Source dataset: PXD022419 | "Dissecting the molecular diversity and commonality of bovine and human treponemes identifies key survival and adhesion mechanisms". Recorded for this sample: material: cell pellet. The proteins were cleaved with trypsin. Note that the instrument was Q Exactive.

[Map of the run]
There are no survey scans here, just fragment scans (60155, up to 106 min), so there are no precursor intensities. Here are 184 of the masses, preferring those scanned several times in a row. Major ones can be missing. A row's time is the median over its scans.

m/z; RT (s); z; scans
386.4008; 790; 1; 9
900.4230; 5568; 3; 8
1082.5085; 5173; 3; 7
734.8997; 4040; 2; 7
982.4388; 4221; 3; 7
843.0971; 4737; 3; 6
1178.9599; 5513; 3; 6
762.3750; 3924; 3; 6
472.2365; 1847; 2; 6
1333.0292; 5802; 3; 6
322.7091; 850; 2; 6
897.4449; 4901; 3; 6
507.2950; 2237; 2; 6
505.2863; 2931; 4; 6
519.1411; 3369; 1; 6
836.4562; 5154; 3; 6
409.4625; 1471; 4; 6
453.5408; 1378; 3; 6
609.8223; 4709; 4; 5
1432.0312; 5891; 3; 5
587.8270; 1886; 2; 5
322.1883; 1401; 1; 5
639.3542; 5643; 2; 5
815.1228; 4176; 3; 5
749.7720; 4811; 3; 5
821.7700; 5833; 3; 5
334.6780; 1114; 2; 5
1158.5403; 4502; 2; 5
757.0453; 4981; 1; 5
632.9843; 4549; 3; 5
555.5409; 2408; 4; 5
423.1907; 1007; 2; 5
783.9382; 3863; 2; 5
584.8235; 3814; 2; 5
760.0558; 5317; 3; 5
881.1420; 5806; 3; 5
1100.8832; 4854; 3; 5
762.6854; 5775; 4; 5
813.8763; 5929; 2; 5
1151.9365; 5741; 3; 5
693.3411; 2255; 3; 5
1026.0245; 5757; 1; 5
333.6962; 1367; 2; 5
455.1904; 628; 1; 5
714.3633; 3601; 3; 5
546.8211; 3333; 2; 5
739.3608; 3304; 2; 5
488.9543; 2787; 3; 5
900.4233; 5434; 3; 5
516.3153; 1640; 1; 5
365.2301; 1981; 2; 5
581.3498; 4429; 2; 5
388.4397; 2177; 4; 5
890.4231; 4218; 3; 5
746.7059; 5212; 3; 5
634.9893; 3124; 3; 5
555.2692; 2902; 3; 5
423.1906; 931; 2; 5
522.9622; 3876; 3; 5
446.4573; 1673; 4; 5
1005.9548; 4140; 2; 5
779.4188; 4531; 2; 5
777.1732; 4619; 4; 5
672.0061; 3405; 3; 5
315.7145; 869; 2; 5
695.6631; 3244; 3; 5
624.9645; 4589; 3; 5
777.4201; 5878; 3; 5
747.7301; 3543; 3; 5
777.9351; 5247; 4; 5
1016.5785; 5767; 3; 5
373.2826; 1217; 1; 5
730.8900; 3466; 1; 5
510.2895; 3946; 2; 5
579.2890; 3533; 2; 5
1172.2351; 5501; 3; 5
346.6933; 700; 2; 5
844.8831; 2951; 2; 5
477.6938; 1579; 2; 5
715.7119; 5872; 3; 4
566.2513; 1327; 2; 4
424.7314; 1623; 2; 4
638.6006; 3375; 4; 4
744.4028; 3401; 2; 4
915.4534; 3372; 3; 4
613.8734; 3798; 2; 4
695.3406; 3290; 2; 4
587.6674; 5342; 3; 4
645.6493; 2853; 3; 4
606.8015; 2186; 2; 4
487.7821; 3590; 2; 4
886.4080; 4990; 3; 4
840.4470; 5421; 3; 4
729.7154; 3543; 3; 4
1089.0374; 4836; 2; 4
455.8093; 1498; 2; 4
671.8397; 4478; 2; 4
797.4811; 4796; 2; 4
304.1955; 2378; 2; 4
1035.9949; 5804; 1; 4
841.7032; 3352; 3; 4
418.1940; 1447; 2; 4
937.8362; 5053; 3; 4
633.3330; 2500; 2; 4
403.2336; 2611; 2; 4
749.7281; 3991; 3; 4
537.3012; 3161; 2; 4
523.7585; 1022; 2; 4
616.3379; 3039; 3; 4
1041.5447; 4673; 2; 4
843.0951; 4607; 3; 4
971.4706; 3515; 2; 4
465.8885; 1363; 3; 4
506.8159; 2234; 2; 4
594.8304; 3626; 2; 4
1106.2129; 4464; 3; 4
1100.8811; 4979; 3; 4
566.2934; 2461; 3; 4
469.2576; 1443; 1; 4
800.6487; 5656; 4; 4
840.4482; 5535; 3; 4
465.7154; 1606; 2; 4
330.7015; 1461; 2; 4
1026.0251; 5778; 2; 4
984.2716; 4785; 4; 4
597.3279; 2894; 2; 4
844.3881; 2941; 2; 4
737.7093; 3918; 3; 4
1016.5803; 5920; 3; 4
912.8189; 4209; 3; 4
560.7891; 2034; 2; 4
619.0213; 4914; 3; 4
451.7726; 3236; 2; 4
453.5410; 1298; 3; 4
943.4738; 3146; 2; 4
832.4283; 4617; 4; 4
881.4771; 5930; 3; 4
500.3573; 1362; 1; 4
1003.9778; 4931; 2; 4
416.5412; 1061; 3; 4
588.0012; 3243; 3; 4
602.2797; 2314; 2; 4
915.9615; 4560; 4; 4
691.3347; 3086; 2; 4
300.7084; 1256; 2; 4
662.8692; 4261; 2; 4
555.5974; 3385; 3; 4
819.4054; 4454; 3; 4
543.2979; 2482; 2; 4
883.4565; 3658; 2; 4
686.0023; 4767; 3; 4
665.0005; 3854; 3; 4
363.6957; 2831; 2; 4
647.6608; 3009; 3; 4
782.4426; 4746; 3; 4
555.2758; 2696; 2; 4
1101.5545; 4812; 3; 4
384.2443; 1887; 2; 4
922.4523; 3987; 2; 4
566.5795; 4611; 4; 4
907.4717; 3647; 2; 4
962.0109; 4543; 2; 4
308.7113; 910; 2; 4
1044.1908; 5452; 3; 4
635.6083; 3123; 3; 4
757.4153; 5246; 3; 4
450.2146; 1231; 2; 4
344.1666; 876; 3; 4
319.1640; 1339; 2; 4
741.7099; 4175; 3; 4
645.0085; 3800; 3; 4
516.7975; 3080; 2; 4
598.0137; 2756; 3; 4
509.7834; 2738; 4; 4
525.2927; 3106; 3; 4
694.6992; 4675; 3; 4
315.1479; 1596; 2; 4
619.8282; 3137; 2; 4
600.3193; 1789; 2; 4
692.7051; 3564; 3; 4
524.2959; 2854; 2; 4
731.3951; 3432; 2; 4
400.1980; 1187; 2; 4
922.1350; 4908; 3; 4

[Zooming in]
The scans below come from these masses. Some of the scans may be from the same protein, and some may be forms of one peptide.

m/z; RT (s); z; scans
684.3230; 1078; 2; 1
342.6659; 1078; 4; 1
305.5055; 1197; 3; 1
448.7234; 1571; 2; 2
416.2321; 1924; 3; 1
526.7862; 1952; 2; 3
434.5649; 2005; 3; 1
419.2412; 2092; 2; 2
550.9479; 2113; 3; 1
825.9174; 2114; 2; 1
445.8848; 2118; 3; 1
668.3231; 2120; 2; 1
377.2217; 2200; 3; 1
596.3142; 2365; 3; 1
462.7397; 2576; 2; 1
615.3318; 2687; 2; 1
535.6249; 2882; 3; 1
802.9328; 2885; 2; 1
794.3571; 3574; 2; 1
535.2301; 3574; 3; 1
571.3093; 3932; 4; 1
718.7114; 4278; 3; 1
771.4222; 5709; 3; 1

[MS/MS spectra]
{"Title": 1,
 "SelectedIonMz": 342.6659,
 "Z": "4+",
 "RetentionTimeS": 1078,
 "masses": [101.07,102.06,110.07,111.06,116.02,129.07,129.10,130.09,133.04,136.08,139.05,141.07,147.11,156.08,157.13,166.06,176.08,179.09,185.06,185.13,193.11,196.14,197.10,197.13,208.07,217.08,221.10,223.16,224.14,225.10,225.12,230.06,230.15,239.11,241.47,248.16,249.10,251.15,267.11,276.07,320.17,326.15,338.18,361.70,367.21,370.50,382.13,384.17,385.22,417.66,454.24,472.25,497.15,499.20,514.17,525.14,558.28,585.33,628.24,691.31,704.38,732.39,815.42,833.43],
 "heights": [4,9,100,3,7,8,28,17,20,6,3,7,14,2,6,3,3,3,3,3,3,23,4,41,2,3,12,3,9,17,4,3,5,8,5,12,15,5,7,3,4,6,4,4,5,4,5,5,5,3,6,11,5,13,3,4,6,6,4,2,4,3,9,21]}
Likeliest peptide: QLC[Carbamidomethyl]DEHLSHTK (99%)
Fragment annotation:
101.07	a1+
102.06	imm E
110.07	imm H
129.10	y1-H2O+
130.09	y1-NH3+
133.04	imm C(cam)
147.11	y1+
193.11	y3++
197.10	internal SH-CO
221.10	internal HT-H2O
223.16	internal HL-CO
224.14	b2-H2O+
225.10	internal SH
225.12	b2-NH3+
230.15	y2-H2O+
239.11	internal HT
241.47	y6+++
248.16	y2+
249.10	internal EH-H2O
251.15	internal HL
267.11	internal EH
276.07	internal C[Carbamidomethyl]D
320.17	internal HLS-H2O
326.15	internal SHT
338.18	internal HLS
361.70	y6++
367.21	y3-H2O+
382.13	internal DEH
384.17	b3-H2O+
385.22	y3+
454.24	y4-H2O+
472.25	y4+
499.20	b4-H2O+
585.33	y5+
628.24	b5-H2O+
704.38	y6-H2O+
833.43	y7-H2O+

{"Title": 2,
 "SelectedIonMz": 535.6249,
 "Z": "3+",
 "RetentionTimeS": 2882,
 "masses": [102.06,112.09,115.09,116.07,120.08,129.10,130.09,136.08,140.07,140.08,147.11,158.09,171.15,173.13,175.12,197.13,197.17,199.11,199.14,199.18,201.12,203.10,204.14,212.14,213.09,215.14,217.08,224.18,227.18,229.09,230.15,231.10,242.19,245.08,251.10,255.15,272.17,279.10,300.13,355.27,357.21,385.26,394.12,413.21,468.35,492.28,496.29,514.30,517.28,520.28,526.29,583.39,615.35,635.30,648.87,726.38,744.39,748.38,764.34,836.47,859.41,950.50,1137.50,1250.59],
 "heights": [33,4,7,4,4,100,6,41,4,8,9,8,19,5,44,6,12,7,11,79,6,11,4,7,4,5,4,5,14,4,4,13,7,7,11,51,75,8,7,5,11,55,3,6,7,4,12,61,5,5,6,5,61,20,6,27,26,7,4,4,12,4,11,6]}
Likeliest peptide: LIKIDYDETEIPR (99%)
Fragment annotation:
102.06	imm E
112.09	imm R-NH3
136.08	imm Y
158.09	y1-NH3+
175.12	y1+
199.18	a2+
203.10	internal ET-CO
213.09	internal ET-H2O
217.08	internal DE-CO
227.18	b2+
231.10	internal ET
242.19	internal IK
245.08	internal DE
251.10	internal DY-CO
255.15	y2-NH3+
272.17	y2+
279.10	internal DY
355.27	b3+
357.21	internal KID
385.26	y3+
394.12	internal DYD
468.35	b4+
496.29	y4-H2O+
514.30	y4+
520.28	internal KIDY
583.39	b5+
615.35	y5+
726.38	y6-H2O+
744.39	y6+
859.41	y7+
1137.50	y9+
1250.59	y10+

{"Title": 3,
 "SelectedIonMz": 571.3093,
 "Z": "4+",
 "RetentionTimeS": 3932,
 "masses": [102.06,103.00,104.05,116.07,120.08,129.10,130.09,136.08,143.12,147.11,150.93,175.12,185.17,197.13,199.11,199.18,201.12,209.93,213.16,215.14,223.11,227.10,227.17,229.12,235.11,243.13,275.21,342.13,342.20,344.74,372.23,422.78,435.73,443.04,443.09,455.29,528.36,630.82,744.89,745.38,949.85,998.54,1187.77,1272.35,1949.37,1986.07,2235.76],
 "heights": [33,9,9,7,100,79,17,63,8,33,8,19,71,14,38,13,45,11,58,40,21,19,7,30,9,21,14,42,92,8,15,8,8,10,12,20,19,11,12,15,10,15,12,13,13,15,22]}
Likeliest peptide: LVELIPEDIDFFYREQKK (90%)
Fragment annotation:
102.06	imm E
120.08	imm F
129.10	y1-H2O+
130.09	y1-NH3+
136.08	imm Y
147.11	y1+
185.17	a2+
199.11	internal PE-CO
199.18	internal LI-CO
201.12	internal VE-CO
213.16	b2+
215.14	internal EL-CO
227.10	internal PE
227.17	internal LI
229.12	internal VE
243.13	internal EL
275.21	y2+
342.13	internal PED
342.20	b3+
455.29	b4+
630.82	y9++
744.89	y11++
998.54	y7+

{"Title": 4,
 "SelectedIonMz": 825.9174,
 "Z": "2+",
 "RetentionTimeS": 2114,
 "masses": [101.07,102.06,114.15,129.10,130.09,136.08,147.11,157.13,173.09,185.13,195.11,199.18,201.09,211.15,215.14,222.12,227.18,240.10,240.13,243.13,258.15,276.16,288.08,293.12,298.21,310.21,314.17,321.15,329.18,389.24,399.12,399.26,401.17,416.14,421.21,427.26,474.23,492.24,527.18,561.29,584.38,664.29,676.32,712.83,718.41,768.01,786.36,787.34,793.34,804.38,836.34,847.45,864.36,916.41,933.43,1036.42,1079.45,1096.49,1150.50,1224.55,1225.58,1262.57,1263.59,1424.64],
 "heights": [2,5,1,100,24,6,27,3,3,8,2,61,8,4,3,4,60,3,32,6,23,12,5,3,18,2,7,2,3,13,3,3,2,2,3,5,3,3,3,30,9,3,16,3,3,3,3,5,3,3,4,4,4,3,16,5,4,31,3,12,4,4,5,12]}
Likeliest peptide: LLAEKYEQDGDLEK (99%)
Fragment annotation:
101.07	imm Q
102.06	imm E
129.10	y1-H2O+
130.09	y1-NH3+
136.08	imm Y
147.11	y1+
157.13	internal LA-CO
173.09	internal AE-CO
185.13	internal LA
199.18	a2+
201.09	internal AE
215.14	internal LE-CO
227.18	b2+
243.13	internal LE
258.15	y2-H2O+
276.16	y2+
288.08	internal DGD
293.12	internal YE
298.21	b3+
314.17	internal LAE
329.18	internal AEK
389.24	y3+
399.26	a4+
401.17	internal DGDL
416.14	internal QDGD
421.21	internal EKY
427.26	b4+
492.24	internal AEKY
561.29	y5+
676.32	y6+
712.83	y12++
718.41	b6+
786.36	y7-H2O+
787.34	y7-NH3+
804.38	y7+
847.45	b7+
933.43	y8+
1079.45	y9-NH3+
1096.49	y9+
1224.55	y10+
1262.57	b11+
1424.64	y12+

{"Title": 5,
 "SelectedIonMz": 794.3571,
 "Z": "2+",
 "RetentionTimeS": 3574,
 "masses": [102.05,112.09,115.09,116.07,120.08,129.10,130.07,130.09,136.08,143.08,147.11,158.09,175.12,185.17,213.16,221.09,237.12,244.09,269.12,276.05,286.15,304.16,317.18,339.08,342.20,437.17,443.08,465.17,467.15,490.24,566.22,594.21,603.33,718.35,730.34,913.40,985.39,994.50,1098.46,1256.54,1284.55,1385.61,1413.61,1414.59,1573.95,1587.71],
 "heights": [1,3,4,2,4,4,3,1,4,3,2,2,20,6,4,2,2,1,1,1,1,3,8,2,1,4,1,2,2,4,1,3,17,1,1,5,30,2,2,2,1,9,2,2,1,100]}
Likeliest peptide: AAGNEEIYDIWER plus a sodium ion in place of a proton (+21.982 Da), site not determined (90%)
Fragment annotation:
102.05	imm E
112.09	imm R-NH3
115.09	a2+
136.08	imm Y
143.08	b2+
158.09	y1-NH3+
175.12	y1+
286.15	y2-H2O+
304.16	y2+
437.17	a5+
465.17	b5+
490.24	y3+
566.22	a6+
594.21	b6+
603.33	y4+
718.35	y5+
985.39	b9+
994.50	y7+
1098.46	b10+
1284.55	b11+
1385.61	a12+
1413.61	b12+
1587.71	parent+

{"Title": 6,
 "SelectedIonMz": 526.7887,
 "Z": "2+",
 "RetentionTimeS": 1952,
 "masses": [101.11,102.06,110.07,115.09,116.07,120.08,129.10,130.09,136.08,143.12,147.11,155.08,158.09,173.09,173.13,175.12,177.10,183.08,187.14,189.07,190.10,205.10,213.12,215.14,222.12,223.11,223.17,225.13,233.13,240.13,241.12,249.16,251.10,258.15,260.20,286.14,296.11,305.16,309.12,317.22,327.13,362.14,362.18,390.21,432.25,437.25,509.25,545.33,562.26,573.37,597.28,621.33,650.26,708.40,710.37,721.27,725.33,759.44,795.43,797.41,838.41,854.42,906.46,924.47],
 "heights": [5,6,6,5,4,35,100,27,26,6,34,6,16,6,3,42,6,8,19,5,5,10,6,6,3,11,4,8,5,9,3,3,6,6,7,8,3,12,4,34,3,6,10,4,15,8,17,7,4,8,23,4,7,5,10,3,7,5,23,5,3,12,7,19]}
Likeliest peptide: KESYLDGLK (99%)
Fragment annotation:
101.11	a1+
102.06	imm E
129.10	y1-H2O+
130.09	y1-NH3+
136.08	imm Y
147.11	y1+
240.13	b2-H2O+
241.12	b2-NH3+
258.15	b2+
260.20	y2+
286.14	internal LDG
317.22	y3+
432.25	y4+
545.33	y5+
621.33	b5+
708.40	y6+
795.43	y7+
906.46	b8+
924.47	y8+
Probably co-isolated: EAGSLC[Carbamidomethyl]YVR, 2+, precursor 527.76. Ions: y1+ 175.12, y3+ 437.25, y4+ 597.28, y5+ 710.37, y7+ 854.42

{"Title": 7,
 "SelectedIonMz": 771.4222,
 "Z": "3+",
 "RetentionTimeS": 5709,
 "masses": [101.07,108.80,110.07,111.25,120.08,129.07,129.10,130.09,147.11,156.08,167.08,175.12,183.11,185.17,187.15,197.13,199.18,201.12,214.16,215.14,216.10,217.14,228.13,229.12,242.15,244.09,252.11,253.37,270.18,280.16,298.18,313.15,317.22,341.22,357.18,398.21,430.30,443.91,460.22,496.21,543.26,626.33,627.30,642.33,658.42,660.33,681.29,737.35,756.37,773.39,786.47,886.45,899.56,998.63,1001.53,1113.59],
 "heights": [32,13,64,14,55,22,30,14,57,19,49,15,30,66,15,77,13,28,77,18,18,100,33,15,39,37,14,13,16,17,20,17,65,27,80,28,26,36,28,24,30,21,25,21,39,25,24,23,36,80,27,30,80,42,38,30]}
Likeliest peptide: QLLDDSTLVTLINIFIDNHK (90%)
Fragment annotation:
101.07	a1+
110.07	imm H
120.08	imm F
129.10	y1-H2O+
130.09	y1-NH3+
147.11	y1+
214.16	a2+
242.15	b2+
341.22	internal LIN
398.21	y3+
496.21	y4-NH3+
626.33	y5+
756.37	y6-NH3+
773.39	y6+
886.45	b8+
1113.59	y9+

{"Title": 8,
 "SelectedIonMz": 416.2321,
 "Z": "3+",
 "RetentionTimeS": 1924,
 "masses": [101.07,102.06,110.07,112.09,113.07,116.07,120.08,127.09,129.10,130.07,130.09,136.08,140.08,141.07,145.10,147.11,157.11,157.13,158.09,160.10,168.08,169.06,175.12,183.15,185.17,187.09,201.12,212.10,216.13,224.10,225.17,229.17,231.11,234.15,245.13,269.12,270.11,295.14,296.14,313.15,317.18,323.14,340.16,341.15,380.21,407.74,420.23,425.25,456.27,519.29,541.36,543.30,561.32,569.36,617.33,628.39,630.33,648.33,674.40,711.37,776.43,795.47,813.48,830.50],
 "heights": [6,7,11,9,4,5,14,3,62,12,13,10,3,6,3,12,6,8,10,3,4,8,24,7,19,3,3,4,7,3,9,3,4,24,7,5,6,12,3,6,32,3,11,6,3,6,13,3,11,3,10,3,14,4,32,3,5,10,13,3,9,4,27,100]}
Likeliest peptide: QGTAIKEVWSK (99%)
Fragment annotation:
101.07	a1+
102.06	imm E
129.10	y1-H2O+
130.09	y1-NH3+
147.11	y1+
158.09	a2+
168.08	b2-H2O+
169.06	b2-NH3+
216.13	y2-H2O+
234.15	y2+
269.12	b3-H2O+
270.11	b3-NH3+
340.16	b4-H2O+
341.15	b4-NH3+
380.21	y6-NH3++
420.23	y3+
519.29	y4+
630.33	y5-H2O+
648.33	y5+
711.37	b7-NH3+
776.43	y6+

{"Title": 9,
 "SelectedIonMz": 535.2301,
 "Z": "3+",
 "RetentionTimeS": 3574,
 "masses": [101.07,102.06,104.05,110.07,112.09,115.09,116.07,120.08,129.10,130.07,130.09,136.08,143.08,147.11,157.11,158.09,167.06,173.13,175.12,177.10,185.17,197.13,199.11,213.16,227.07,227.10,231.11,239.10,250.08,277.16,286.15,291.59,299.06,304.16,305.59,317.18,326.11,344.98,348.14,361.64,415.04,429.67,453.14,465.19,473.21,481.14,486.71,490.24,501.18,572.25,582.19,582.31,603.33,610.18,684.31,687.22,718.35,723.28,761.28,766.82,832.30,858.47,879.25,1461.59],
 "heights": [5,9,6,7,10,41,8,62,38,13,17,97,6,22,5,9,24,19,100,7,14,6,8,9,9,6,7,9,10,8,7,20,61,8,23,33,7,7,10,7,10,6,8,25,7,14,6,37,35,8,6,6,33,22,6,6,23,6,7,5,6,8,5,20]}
Against scan 5, this peptide measures about 15.97 Da heavier. Shared peaks include that scan's b2+, y1+, y2+, y3+, y4+ and y5+. Moved by the same mass: scan 5's b5+ to 481.14, b6+ to 610.18.
Likeliest peptide: AAGNEEIYDIWER + a calcium ion in place of two protons (+37.947 Da) (site open) (90%)
Fragment annotation:
102.06	imm E
112.09	imm R-NH3
115.09	a2+
136.08	imm Y
143.08	b2+
157.11	y1-H2O+
158.09	y1-NH3+
175.12	y1+
277.16	internal IY
286.15	y2-H2O+
304.16	y2+
453.14	a5+
473.21	y3-NH3+
481.14	b5+
490.24	y3+
582.19	a6+
603.33	y4+
610.18	b6+
718.35	y5+
766.82	y12++
1461.59	y11+

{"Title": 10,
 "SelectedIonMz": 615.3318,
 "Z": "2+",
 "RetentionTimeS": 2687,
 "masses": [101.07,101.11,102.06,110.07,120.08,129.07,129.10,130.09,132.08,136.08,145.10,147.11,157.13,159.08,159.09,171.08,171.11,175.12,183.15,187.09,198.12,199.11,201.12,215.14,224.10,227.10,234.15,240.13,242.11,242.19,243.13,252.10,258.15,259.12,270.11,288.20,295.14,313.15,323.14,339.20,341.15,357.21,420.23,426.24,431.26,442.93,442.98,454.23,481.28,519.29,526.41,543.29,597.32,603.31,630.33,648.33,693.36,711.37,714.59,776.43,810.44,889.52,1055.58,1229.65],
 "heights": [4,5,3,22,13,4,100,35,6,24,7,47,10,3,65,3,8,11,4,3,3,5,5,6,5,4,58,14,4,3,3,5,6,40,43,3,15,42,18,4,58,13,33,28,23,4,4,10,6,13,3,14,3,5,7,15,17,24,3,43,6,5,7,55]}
Against scan 8, this peptide measures about 17.03 Da lighter. Recurring here: that scan's y1+, y2+, y3+, y4+, y5+ and y6+.
Likeliest peptide: [Gln->pyro-Glu]-QGTAIKEVWSK (99%)
Fragment annotation:
101.07	imm Q
101.11	imm K
102.06	imm E
129.10	y1-H2O+
130.09	y1-NH3+
147.11	y1+
159.08	internal GT
159.09	imm W
234.15	y2+
240.13	internal KE-H2O
242.11	a3+
242.19	internal IK
252.10	b3-H2O+
258.15	internal KE
270.11	b3+
313.15	a4+
323.14	b4-H2O+
339.20	internal KEV-H2O
341.15	b4+
357.21	internal KEV
420.23	y3+
426.24	a5+
454.23	b5+
519.29	y4+
543.29	internal KEVW
630.33	y5-H2O+
648.33	y5+
693.36	b7-H2O+
711.37	b7+
776.43	y6+
810.44	b8+
889.52	y7+

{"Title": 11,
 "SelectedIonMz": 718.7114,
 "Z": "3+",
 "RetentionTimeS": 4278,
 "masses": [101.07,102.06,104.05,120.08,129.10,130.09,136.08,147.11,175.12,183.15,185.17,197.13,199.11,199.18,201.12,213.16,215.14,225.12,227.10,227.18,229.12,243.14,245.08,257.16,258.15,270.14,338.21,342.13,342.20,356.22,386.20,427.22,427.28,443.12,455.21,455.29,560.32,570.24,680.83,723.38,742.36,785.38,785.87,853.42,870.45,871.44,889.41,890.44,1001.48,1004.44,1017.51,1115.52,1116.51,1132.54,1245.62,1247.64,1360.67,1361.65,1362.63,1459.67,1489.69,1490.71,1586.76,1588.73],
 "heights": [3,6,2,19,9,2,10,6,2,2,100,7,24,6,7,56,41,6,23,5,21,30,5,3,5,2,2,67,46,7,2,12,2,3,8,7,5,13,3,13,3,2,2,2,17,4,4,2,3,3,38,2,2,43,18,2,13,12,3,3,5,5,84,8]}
Compared with scan 3, the neutral mass is about 128.10 Da lighter. Recurring here: scan 3's b2+, b3+, b4+ and y1+. Shifted by that mass, divided by the ion's charge: that scan's y7+ to 870.45 (y6+ here), y11++ to 680.83 (y10++ here).
Likeliest peptide: LVELIPEDIDFFYREQK (99%)
Fragment annotation:
101.07	imm Q
102.06	imm E
120.08	imm F
129.10	y1-H2O+
130.09	y1-NH3+
136.08	imm Y
147.11	y1+
185.17	a2+
199.11	internal PE-CO
199.18	internal LI-CO
201.12	internal VE-CO
213.16	b2+
215.14	internal EL-CO
225.12	internal EL-H2O
227.10	internal PE
227.18	internal LI
229.12	internal VE
243.14	internal EL
245.08	internal ED
257.16	y2-H2O+
258.15	y2-NH3+
338.21	internal ELI-H2O
342.13	internal PED
342.20	b3+
356.22	internal ELI
386.20	y3-H2O+
427.22	y6-NH3++
455.21	internal IPED
455.29	b4+
560.32	y4+
570.24	internal PEDID
680.83	y10++
723.38	y5+
785.38	y12-NH3++
853.42	y6-NH3+
870.45	y6+
1017.51	y7+
1115.52	y8-NH3+
1132.54	y8+
1245.62	y9+
1360.67	y10+
1489.69	y11+
1490.71	y11+ 13C
1586.76	y12+

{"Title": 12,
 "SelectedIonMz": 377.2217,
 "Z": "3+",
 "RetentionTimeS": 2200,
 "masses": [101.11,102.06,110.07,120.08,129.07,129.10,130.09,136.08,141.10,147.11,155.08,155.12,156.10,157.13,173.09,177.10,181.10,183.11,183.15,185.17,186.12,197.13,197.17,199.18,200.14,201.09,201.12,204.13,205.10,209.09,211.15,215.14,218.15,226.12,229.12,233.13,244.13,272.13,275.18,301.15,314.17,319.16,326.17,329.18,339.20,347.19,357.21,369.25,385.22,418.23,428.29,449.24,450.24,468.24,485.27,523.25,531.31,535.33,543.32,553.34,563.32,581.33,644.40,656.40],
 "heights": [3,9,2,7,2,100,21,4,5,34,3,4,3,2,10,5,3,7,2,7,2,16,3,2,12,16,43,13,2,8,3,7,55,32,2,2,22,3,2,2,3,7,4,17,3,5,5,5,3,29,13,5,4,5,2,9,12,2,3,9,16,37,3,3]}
Likeliest peptide: ELDKIIAEAK (99%)
Fragment annotation:
101.11	imm K
102.06	a1+
129.10	y1-H2O+
130.09	y1-NH3+
147.11	y1+
173.09	internal AE-CO
200.14	y2-H2O+
201.09	internal AE
201.12	y2-NH3+
215.14	a2+
218.15	y2+
229.12	internal LD
244.13	internal DK
272.13	internal AEA
314.17	internal IAE
329.18	y3-H2O+
347.19	y3+
357.21	internal LDK
418.23	y4+
468.24	b4-H2O+
531.31	y5+
581.33	b5-H2O+
644.40	y6+

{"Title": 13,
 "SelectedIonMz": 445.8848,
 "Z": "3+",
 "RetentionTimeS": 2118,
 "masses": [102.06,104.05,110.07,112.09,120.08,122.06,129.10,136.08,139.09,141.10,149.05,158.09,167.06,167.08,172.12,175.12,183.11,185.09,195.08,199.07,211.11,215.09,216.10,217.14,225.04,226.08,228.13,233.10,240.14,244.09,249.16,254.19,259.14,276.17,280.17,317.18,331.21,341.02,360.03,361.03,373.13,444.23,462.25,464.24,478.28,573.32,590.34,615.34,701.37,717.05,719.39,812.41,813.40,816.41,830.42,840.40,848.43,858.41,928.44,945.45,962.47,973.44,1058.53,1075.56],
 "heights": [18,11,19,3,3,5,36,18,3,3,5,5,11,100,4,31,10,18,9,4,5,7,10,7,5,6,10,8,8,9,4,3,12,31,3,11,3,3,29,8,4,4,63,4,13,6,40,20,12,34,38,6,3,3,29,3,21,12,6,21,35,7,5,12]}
Likeliest peptide: EMLNEEKWTR (99%)
Fragment annotation:
102.06	a1+
104.05	imm M
112.09	imm R-NH3
158.09	y1-NH3+
175.12	y1+
216.10	internal NE-CO
226.08	internal NE-H2O
228.13	internal LN
233.10	a2+
244.09	internal NE
259.14	y2-NH3+
276.17	y2+
373.13	internal NEE
444.23	y3-H2O+
462.25	y3+
573.32	y4-NH3+
590.34	y4+
701.37	y5-H2O+
719.39	y5+
830.42	y6-H2O+
848.43	y6+
945.45	y7-NH3+
962.47	y7+
1058.53	y8-NH3+
1075.56	y8+

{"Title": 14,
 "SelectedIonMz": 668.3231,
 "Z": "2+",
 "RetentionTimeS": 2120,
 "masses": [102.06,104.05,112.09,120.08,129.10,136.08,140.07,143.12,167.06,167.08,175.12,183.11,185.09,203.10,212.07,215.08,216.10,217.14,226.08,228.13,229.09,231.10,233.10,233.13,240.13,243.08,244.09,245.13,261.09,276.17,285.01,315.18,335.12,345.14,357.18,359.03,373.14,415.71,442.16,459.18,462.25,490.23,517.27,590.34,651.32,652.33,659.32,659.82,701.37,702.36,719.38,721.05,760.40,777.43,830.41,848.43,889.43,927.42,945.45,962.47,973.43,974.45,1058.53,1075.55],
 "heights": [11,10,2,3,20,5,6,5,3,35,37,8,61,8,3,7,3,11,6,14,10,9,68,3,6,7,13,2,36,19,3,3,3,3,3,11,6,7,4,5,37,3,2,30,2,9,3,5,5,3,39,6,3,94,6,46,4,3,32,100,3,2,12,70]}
The same neutral mass as scan 13, at another charge and at about the same time. Shared peaks include that scan's y1+, y2+, y3+, y4+, y5+, y6+, y7+ and y8+.
Likeliest peptide: EMLNEEKWTR (99%)
Fragment annotation:
102.06	a1+
104.05	imm M
112.09	imm R-NH3
175.12	y1+
216.10	internal NE-CO
217.14	internal ML-CO
226.08	internal NE-H2O
228.13	internal LN
233.10	a2+
243.08	b2-H2O+
244.09	internal NE
245.13	internal ML
261.09	b2+
276.17	y2+
357.18	internal LNE
373.14	internal NEE
415.71	y6-H2O++
462.25	y3+
590.34	y4+
659.32	parent-H2O++
701.37	y5-H2O+
702.36	y5-NH3+
719.38	y5+
830.41	y6-H2O+
848.43	y6+
945.45	y7-NH3+
962.47	y7+
1058.53	y8-NH3+
1075.55	y8+

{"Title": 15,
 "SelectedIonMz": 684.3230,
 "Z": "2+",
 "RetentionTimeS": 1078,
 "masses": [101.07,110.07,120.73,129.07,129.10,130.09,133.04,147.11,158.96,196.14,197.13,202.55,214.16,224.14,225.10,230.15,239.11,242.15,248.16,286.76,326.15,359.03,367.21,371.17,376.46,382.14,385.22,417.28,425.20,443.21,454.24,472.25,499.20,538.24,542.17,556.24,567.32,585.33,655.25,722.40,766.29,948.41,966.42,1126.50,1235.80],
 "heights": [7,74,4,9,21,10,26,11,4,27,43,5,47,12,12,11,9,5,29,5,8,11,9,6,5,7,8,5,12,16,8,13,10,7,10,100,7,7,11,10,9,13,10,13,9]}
The same neutral mass as scan 1, in a different charge state and at about the same time. The peaks in common include that scan's y1+, y2+, y3+, y4+ and y5+.
Likeliest peptide: QLC[Carbamidomethyl]DEHLSHTK (99%)
Fragment annotation:
101.07	a1+
110.07	imm H
129.10	y1-H2O+
130.09	y1-NH3+
133.04	imm C(cam)
147.11	y1+
214.16	a2+
224.14	b2-H2O+
225.10	internal SH
230.15	y2-H2O+
239.11	internal HT
242.15	b2+
248.16	y2+
367.21	y3-H2O+
385.22	y3+
454.24	y4-H2O+
472.25	y4+
499.20	b4-H2O+
542.17	internal C[Carbamidomethyl]DEH
567.32	y5-H2O+
585.33	y5+
766.29	b6-NH3+
1126.50	y9+

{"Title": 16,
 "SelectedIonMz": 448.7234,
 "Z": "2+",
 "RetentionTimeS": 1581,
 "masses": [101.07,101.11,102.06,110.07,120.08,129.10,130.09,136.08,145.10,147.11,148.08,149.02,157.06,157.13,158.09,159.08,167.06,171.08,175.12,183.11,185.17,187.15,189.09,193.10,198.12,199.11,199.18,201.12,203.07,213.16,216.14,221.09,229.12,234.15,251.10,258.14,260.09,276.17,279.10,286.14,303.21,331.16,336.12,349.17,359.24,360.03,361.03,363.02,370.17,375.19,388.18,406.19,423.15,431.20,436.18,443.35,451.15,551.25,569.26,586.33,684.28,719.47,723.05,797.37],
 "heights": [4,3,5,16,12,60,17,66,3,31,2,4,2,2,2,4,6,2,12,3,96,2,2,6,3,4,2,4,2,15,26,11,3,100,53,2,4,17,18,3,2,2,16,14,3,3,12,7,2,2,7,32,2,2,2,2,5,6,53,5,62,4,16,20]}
Likeliest peptide: VLDYGDSK (99%)
Fragment annotation:
101.11	imm K
129.10	y1-H2O+
130.09	y1-NH3+
136.08	imm Y
147.11	y1+
185.17	a2+
193.10	internal YG-CO
201.12	internal LD-CO
203.07	internal DS
213.16	b2+
216.14	y2-H2O+
221.09	internal YG
229.12	internal LD
234.15	y2+
251.10	internal DY-CO
260.09	internal GDS
279.10	internal DY
331.16	y3-H2O+
336.12	internal DYG
349.17	y3+
388.18	y4-H2O+
406.19	y4+
423.15	internal YGDS
451.15	internal DYGD
551.25	y5-H2O+
569.26	y5+
684.28	y6+
797.37	y7+

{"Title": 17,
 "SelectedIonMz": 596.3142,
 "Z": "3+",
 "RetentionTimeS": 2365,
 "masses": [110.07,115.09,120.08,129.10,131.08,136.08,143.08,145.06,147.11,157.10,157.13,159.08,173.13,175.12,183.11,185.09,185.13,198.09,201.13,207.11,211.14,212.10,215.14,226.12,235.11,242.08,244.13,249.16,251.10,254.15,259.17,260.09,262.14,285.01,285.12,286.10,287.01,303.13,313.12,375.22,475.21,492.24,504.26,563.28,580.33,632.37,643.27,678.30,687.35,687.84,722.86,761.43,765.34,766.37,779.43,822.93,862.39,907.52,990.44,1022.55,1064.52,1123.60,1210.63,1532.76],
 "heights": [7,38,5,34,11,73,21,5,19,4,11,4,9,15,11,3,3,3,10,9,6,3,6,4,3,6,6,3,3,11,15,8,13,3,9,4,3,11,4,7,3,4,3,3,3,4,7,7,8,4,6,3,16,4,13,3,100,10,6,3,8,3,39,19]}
Likeliest peptide: AALSAYSTDKFKELDK (99%)
Fragment annotation:
115.09	a2+
120.08	imm F
129.10	y1-H2O+
131.08	internal SA-CO
136.08	imm Y
143.08	b2+
147.11	y1+
157.13	internal AL-CO
159.08	internal SA
173.13	internal LS-CO
183.11	internal LS-H2O
185.13	internal AL
201.13	internal LS
207.11	internal AY-CO
235.11	internal AY
244.13	y2-H2O+
251.10	internal YS
262.14	y2+
375.22	y3+
492.24	internal TDKF
504.26	y4+
632.37	y5+
687.35	y11++
722.86	y12++
761.43	y6-H2O+
779.43	y6+
822.93	y14++
862.39	b9-H2O+
907.52	y7+
1022.55	y8+
1123.60	y9+
1210.63	y10+

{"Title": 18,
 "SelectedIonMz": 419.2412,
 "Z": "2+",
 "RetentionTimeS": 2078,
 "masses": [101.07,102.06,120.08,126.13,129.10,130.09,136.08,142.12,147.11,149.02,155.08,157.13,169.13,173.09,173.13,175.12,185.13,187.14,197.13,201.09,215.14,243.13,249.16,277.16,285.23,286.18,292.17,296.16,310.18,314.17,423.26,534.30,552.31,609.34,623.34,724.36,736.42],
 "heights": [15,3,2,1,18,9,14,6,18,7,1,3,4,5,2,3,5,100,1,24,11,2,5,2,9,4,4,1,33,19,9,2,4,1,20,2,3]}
Likeliest peptide: TLAEIYK (99%)
Fragment annotation:
102.06	imm E
129.10	y1-H2O+
130.09	y1-NH3+
136.08	imm Y
147.11	y1+
157.13	internal LA-CO
173.09	internal AE-CO
185.13	internal LA
187.14	a2+
197.13	b2-H2O+
201.09	internal AE
215.14	b2+
243.13	internal EI
249.16	internal IY-CO
277.16	internal IY
286.18	b3+
292.17	y2-H2O+
296.16	internal LAE-H2O
310.18	y2+
314.17	internal LAE
423.26	y3+
534.30	y4-H2O+
552.31	y4+
623.34	y5+
736.42	y6+

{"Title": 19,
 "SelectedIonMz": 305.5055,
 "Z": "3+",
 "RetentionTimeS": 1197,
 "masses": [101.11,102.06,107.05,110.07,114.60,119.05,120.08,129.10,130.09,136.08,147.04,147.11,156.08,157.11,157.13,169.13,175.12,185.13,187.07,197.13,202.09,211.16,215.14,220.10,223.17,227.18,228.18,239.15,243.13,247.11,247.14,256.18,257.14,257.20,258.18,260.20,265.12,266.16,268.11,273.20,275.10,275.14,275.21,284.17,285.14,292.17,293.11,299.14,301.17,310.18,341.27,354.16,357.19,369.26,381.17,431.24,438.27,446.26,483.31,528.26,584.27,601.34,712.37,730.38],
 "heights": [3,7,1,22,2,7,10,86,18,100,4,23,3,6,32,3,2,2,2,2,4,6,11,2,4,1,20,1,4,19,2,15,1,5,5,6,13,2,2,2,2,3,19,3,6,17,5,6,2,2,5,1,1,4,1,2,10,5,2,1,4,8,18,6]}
Likeliest peptide: AIEYYKK (99%)
Fragment annotation:
101.11	imm K
102.06	imm E
129.10	y1-H2O+
130.09	y1-NH3+
136.08	imm Y
147.11	y1+
157.13	a2+
185.13	b2+
215.14	internal IE-CO
243.13	internal IE
258.18	y2-NH3+
265.12	internal EY-CO
275.10	internal EY-H2O
275.21	y2+
292.17	internal YK
293.11	internal EY
301.17	y4++
438.27	y3+
584.27	internal EYYK
601.34	y4+
712.37	y5-H2O+
730.38	y5+

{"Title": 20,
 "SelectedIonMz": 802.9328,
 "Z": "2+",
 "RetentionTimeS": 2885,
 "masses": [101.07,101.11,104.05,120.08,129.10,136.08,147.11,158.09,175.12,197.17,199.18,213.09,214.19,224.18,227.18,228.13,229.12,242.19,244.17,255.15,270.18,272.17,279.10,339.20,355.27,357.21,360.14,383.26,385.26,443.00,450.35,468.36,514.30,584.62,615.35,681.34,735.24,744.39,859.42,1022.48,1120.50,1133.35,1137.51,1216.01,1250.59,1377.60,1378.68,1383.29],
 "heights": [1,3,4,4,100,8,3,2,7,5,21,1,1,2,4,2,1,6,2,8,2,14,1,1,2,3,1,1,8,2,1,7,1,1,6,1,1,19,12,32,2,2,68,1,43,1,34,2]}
Same neutral mass as scan 2, at another charge and at about the same time. Recurring here: that scan's y2+, y3+, y4+, y5+, y6+, y7+, y9+ and y10+.
Likeliest peptide: LIKIDYDETEIPR (99%)
Fragment annotation:
101.11	imm K
136.08	imm Y
158.09	y1-NH3+
175.12	y1+
199.18	a2+
214.19	internal IK-CO
227.18	b2+
229.12	internal ID
242.19	internal IK
255.15	y2-NH3+
272.17	y2+
279.10	internal DY
355.27	b3+
357.21	internal KID
360.14	internal ETE
385.26	y3+
450.35	b4-H2O+
468.36	b4+
514.30	y4+
615.35	y5+
681.34	y11-NH3++
744.39	y6+
859.42	y7+
1022.48	y8+
1120.50	y9-NH3+
1137.51	y9+
1250.59	y10+
1378.68	y11+

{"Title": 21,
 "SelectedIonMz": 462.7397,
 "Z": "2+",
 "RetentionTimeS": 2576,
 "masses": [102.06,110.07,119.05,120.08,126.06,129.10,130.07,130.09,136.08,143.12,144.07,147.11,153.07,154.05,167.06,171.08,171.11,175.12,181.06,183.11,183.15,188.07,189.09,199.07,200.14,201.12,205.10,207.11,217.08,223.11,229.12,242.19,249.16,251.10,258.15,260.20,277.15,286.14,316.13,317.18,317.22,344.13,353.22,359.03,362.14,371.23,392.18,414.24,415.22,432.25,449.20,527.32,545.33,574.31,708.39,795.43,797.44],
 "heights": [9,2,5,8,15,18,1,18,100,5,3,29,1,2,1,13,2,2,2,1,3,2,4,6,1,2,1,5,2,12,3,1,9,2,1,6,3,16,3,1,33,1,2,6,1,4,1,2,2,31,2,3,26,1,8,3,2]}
Relative to scan 6, the neutral mass is about 128.10 Da lighter. Shared peaks include that scan's y1+, y2+, y3+, y4+, y5+, y6+ and y7+.
Likeliest peptide: ESYLDGLK (99%)
Fragment annotation:
102.06	a1+
129.10	y1-H2O+
130.09	y1-NH3+
136.08	imm Y
143.12	internal GL-CO
147.11	y1+
171.11	internal GL
189.09	a2+
199.07	b2-H2O+
201.12	internal LD-CO
217.08	b2+
223.11	internal SY-CO
229.12	internal LD
242.19	y2-H2O+
249.16	internal YL-CO
251.10	internal SY
260.20	y2+
277.15	internal YL
286.14	internal LDG
317.22	y3+
362.14	b3-H2O+
392.18	internal YLD
414.24	y4-H2O+
415.22	y4-NH3+
432.25	y4+
449.20	internal YLDG
527.32	y5-H2O+
545.33	y5+
708.39	y6+
795.43	y7+

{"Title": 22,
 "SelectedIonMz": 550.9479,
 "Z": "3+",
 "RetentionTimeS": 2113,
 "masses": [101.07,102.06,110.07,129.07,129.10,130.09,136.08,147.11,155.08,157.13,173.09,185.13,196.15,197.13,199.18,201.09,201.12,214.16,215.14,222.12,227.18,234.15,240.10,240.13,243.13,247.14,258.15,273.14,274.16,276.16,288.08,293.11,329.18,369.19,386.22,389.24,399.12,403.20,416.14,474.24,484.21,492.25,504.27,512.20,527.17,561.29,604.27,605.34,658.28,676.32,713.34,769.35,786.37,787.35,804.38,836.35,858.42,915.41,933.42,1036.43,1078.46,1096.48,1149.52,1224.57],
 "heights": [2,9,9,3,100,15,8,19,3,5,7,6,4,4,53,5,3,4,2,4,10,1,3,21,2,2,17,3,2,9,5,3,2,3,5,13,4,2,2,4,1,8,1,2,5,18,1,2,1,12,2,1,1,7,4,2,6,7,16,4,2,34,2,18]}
Same neutral mass as scan 4, at another charge and at about the same time. The peaks in common include that scan's y2+, y3+, y5+, y6+, y7+, y8+, y9+ and y10+.
Likeliest peptide: LLAEKYEQDGDLEK (99%)
Fragment annotation:
101.07	imm Q
102.06	imm E
129.10	y1-H2O+
130.09	y1-NH3+
136.08	imm Y
147.11	y1+
157.13	internal LA-CO
173.09	internal AE-CO
185.13	internal LA
199.18	a2+
201.09	internal AE
215.14	internal LE-CO
227.18	b2+
243.13	internal LE
258.15	y2-H2O+
276.16	y2+
288.08	internal DGD
293.11	internal YE
329.18	internal AEK
389.24	y3+
416.14	internal QDGD
492.25	internal AEKY
504.27	y4+
561.29	y5+
604.27	y10-NH3++
676.32	y6+
786.37	y7-H2O+
787.35	y7-NH3+
804.38	y7+
915.41	y8-H2O+
933.42	y8+
1078.46	y9-H2O+
1096.48	y9+
1224.57	y10+

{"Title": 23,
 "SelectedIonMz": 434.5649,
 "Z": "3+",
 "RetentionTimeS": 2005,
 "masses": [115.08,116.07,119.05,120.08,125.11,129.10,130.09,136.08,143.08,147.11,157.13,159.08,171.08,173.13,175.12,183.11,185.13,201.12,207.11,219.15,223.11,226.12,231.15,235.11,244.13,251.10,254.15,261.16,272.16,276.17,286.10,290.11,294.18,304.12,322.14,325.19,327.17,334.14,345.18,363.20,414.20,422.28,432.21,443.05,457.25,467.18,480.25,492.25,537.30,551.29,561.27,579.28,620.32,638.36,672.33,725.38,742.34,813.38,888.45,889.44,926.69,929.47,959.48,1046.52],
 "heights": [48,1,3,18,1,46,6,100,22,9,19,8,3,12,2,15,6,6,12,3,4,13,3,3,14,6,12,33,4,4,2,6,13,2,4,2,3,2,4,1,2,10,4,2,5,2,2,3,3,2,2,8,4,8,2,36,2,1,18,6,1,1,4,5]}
Compared with scan 17, the neutral mass is about 485.25 Da lighter. The peaks in common include scan 17's b2+ and y1+. Moved by the same mass: scan 17's y6+ to 294.18 (y2+ here), y7+ to 422.28 (y3+ here), y8+ to 537.30 (y4+ here), y9+ to 638.36 (y5+ here), y10+ to 725.38 (y6+ here).
Likeliest peptide: AALSAYSTDKFK (99%)
Fragment annotation:
120.08	imm F
129.10	y1-H2O+
130.09	y1-NH3+
136.08	imm Y
143.08	b2+
147.11	y1+
157.13	internal AL-CO
159.08	internal SA
173.13	internal LS-CO
183.11	internal LS-H2O
185.13	internal AL
201.12	internal LS
207.11	internal AY-CO
223.11	internal YS-CO
235.11	internal AY
244.13	internal DK
251.10	internal YS
254.15	internal ALS-H2O
272.16	internal ALS
276.17	y2-H2O+
286.10	internal STD-H2O
294.18	y2+
304.12	internal STD
322.14	internal SAY
325.19	b4-H2O+
327.17	internal TDK-H2O
345.18	internal TDK
363.20	y6++
422.28	y3+
432.21	internal STDK
467.18	internal YSTD
492.25	internal TDKF
537.30	y4+
638.36	y5+
725.38	y6+
888.45	y7+
959.48	y8+
1046.52	y9+

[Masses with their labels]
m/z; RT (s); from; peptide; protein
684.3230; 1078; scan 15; QLC[Carbamidomethyl]DEHLSHTK; greA
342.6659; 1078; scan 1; QLC[Carbamidomethyl]DEHLSHTK; greA
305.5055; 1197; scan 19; AIEYYKK; greA
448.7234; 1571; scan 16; VLDYGDSK; greA
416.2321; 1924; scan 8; QGTAIKEVWSK; greA
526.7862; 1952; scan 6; KESYLDGLK; greA
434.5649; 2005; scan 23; AALSAYSTDKFK; greA
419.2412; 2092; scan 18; TLAEIYK; greA
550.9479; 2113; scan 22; LLAEKYEQDGDLEK; greA
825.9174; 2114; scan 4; LLAEKYEQDGDLEK; greA
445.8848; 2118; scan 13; EMLNEEKWTR; greA
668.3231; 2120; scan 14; EMLNEEKWTR; greA
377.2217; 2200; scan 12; ELDKIIAEAK; greA
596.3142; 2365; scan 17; AALSAYSTDKFKELDK; greA
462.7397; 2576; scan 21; ESYLDGLK; greA
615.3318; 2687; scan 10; [Gln->pyro-Glu]-QGTAIKEVWSK; greA
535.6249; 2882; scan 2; LIKIDYDETEIPR; greA
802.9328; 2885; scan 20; LIKIDYDETEIPR; greA
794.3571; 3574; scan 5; AAGNEEIYDIWER, carrying a sodium ion in place of a proton (+21.982 Da) at an undetermined site; greA
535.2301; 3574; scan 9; AAGNEEIYDIWER, carrying a calcium ion in place of two protons (+37.947 Da) at an undetermined site; greA
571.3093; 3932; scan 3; LVELIPEDIDFFYREQKK; greA
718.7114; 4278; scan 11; LVELIPEDIDFFYREQK; greA
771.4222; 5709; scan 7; QLLDDSTLVTLINIFIDNHK; greA

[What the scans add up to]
- Scans 1, 2, 3, 4, 5, 6, 7, 8, 9, 10, 11, 12, 13, 14, 15, 16, 17, 18, 19, 20, 21, 22 and 23: 17 peptides of Transcription elongation factor GreA (greA, A0A0B7GV08, Treponema phagedenis). These scans cover residues 11-62, 79-98, 109-116, 121-174 and 184-212 of its 893 residues.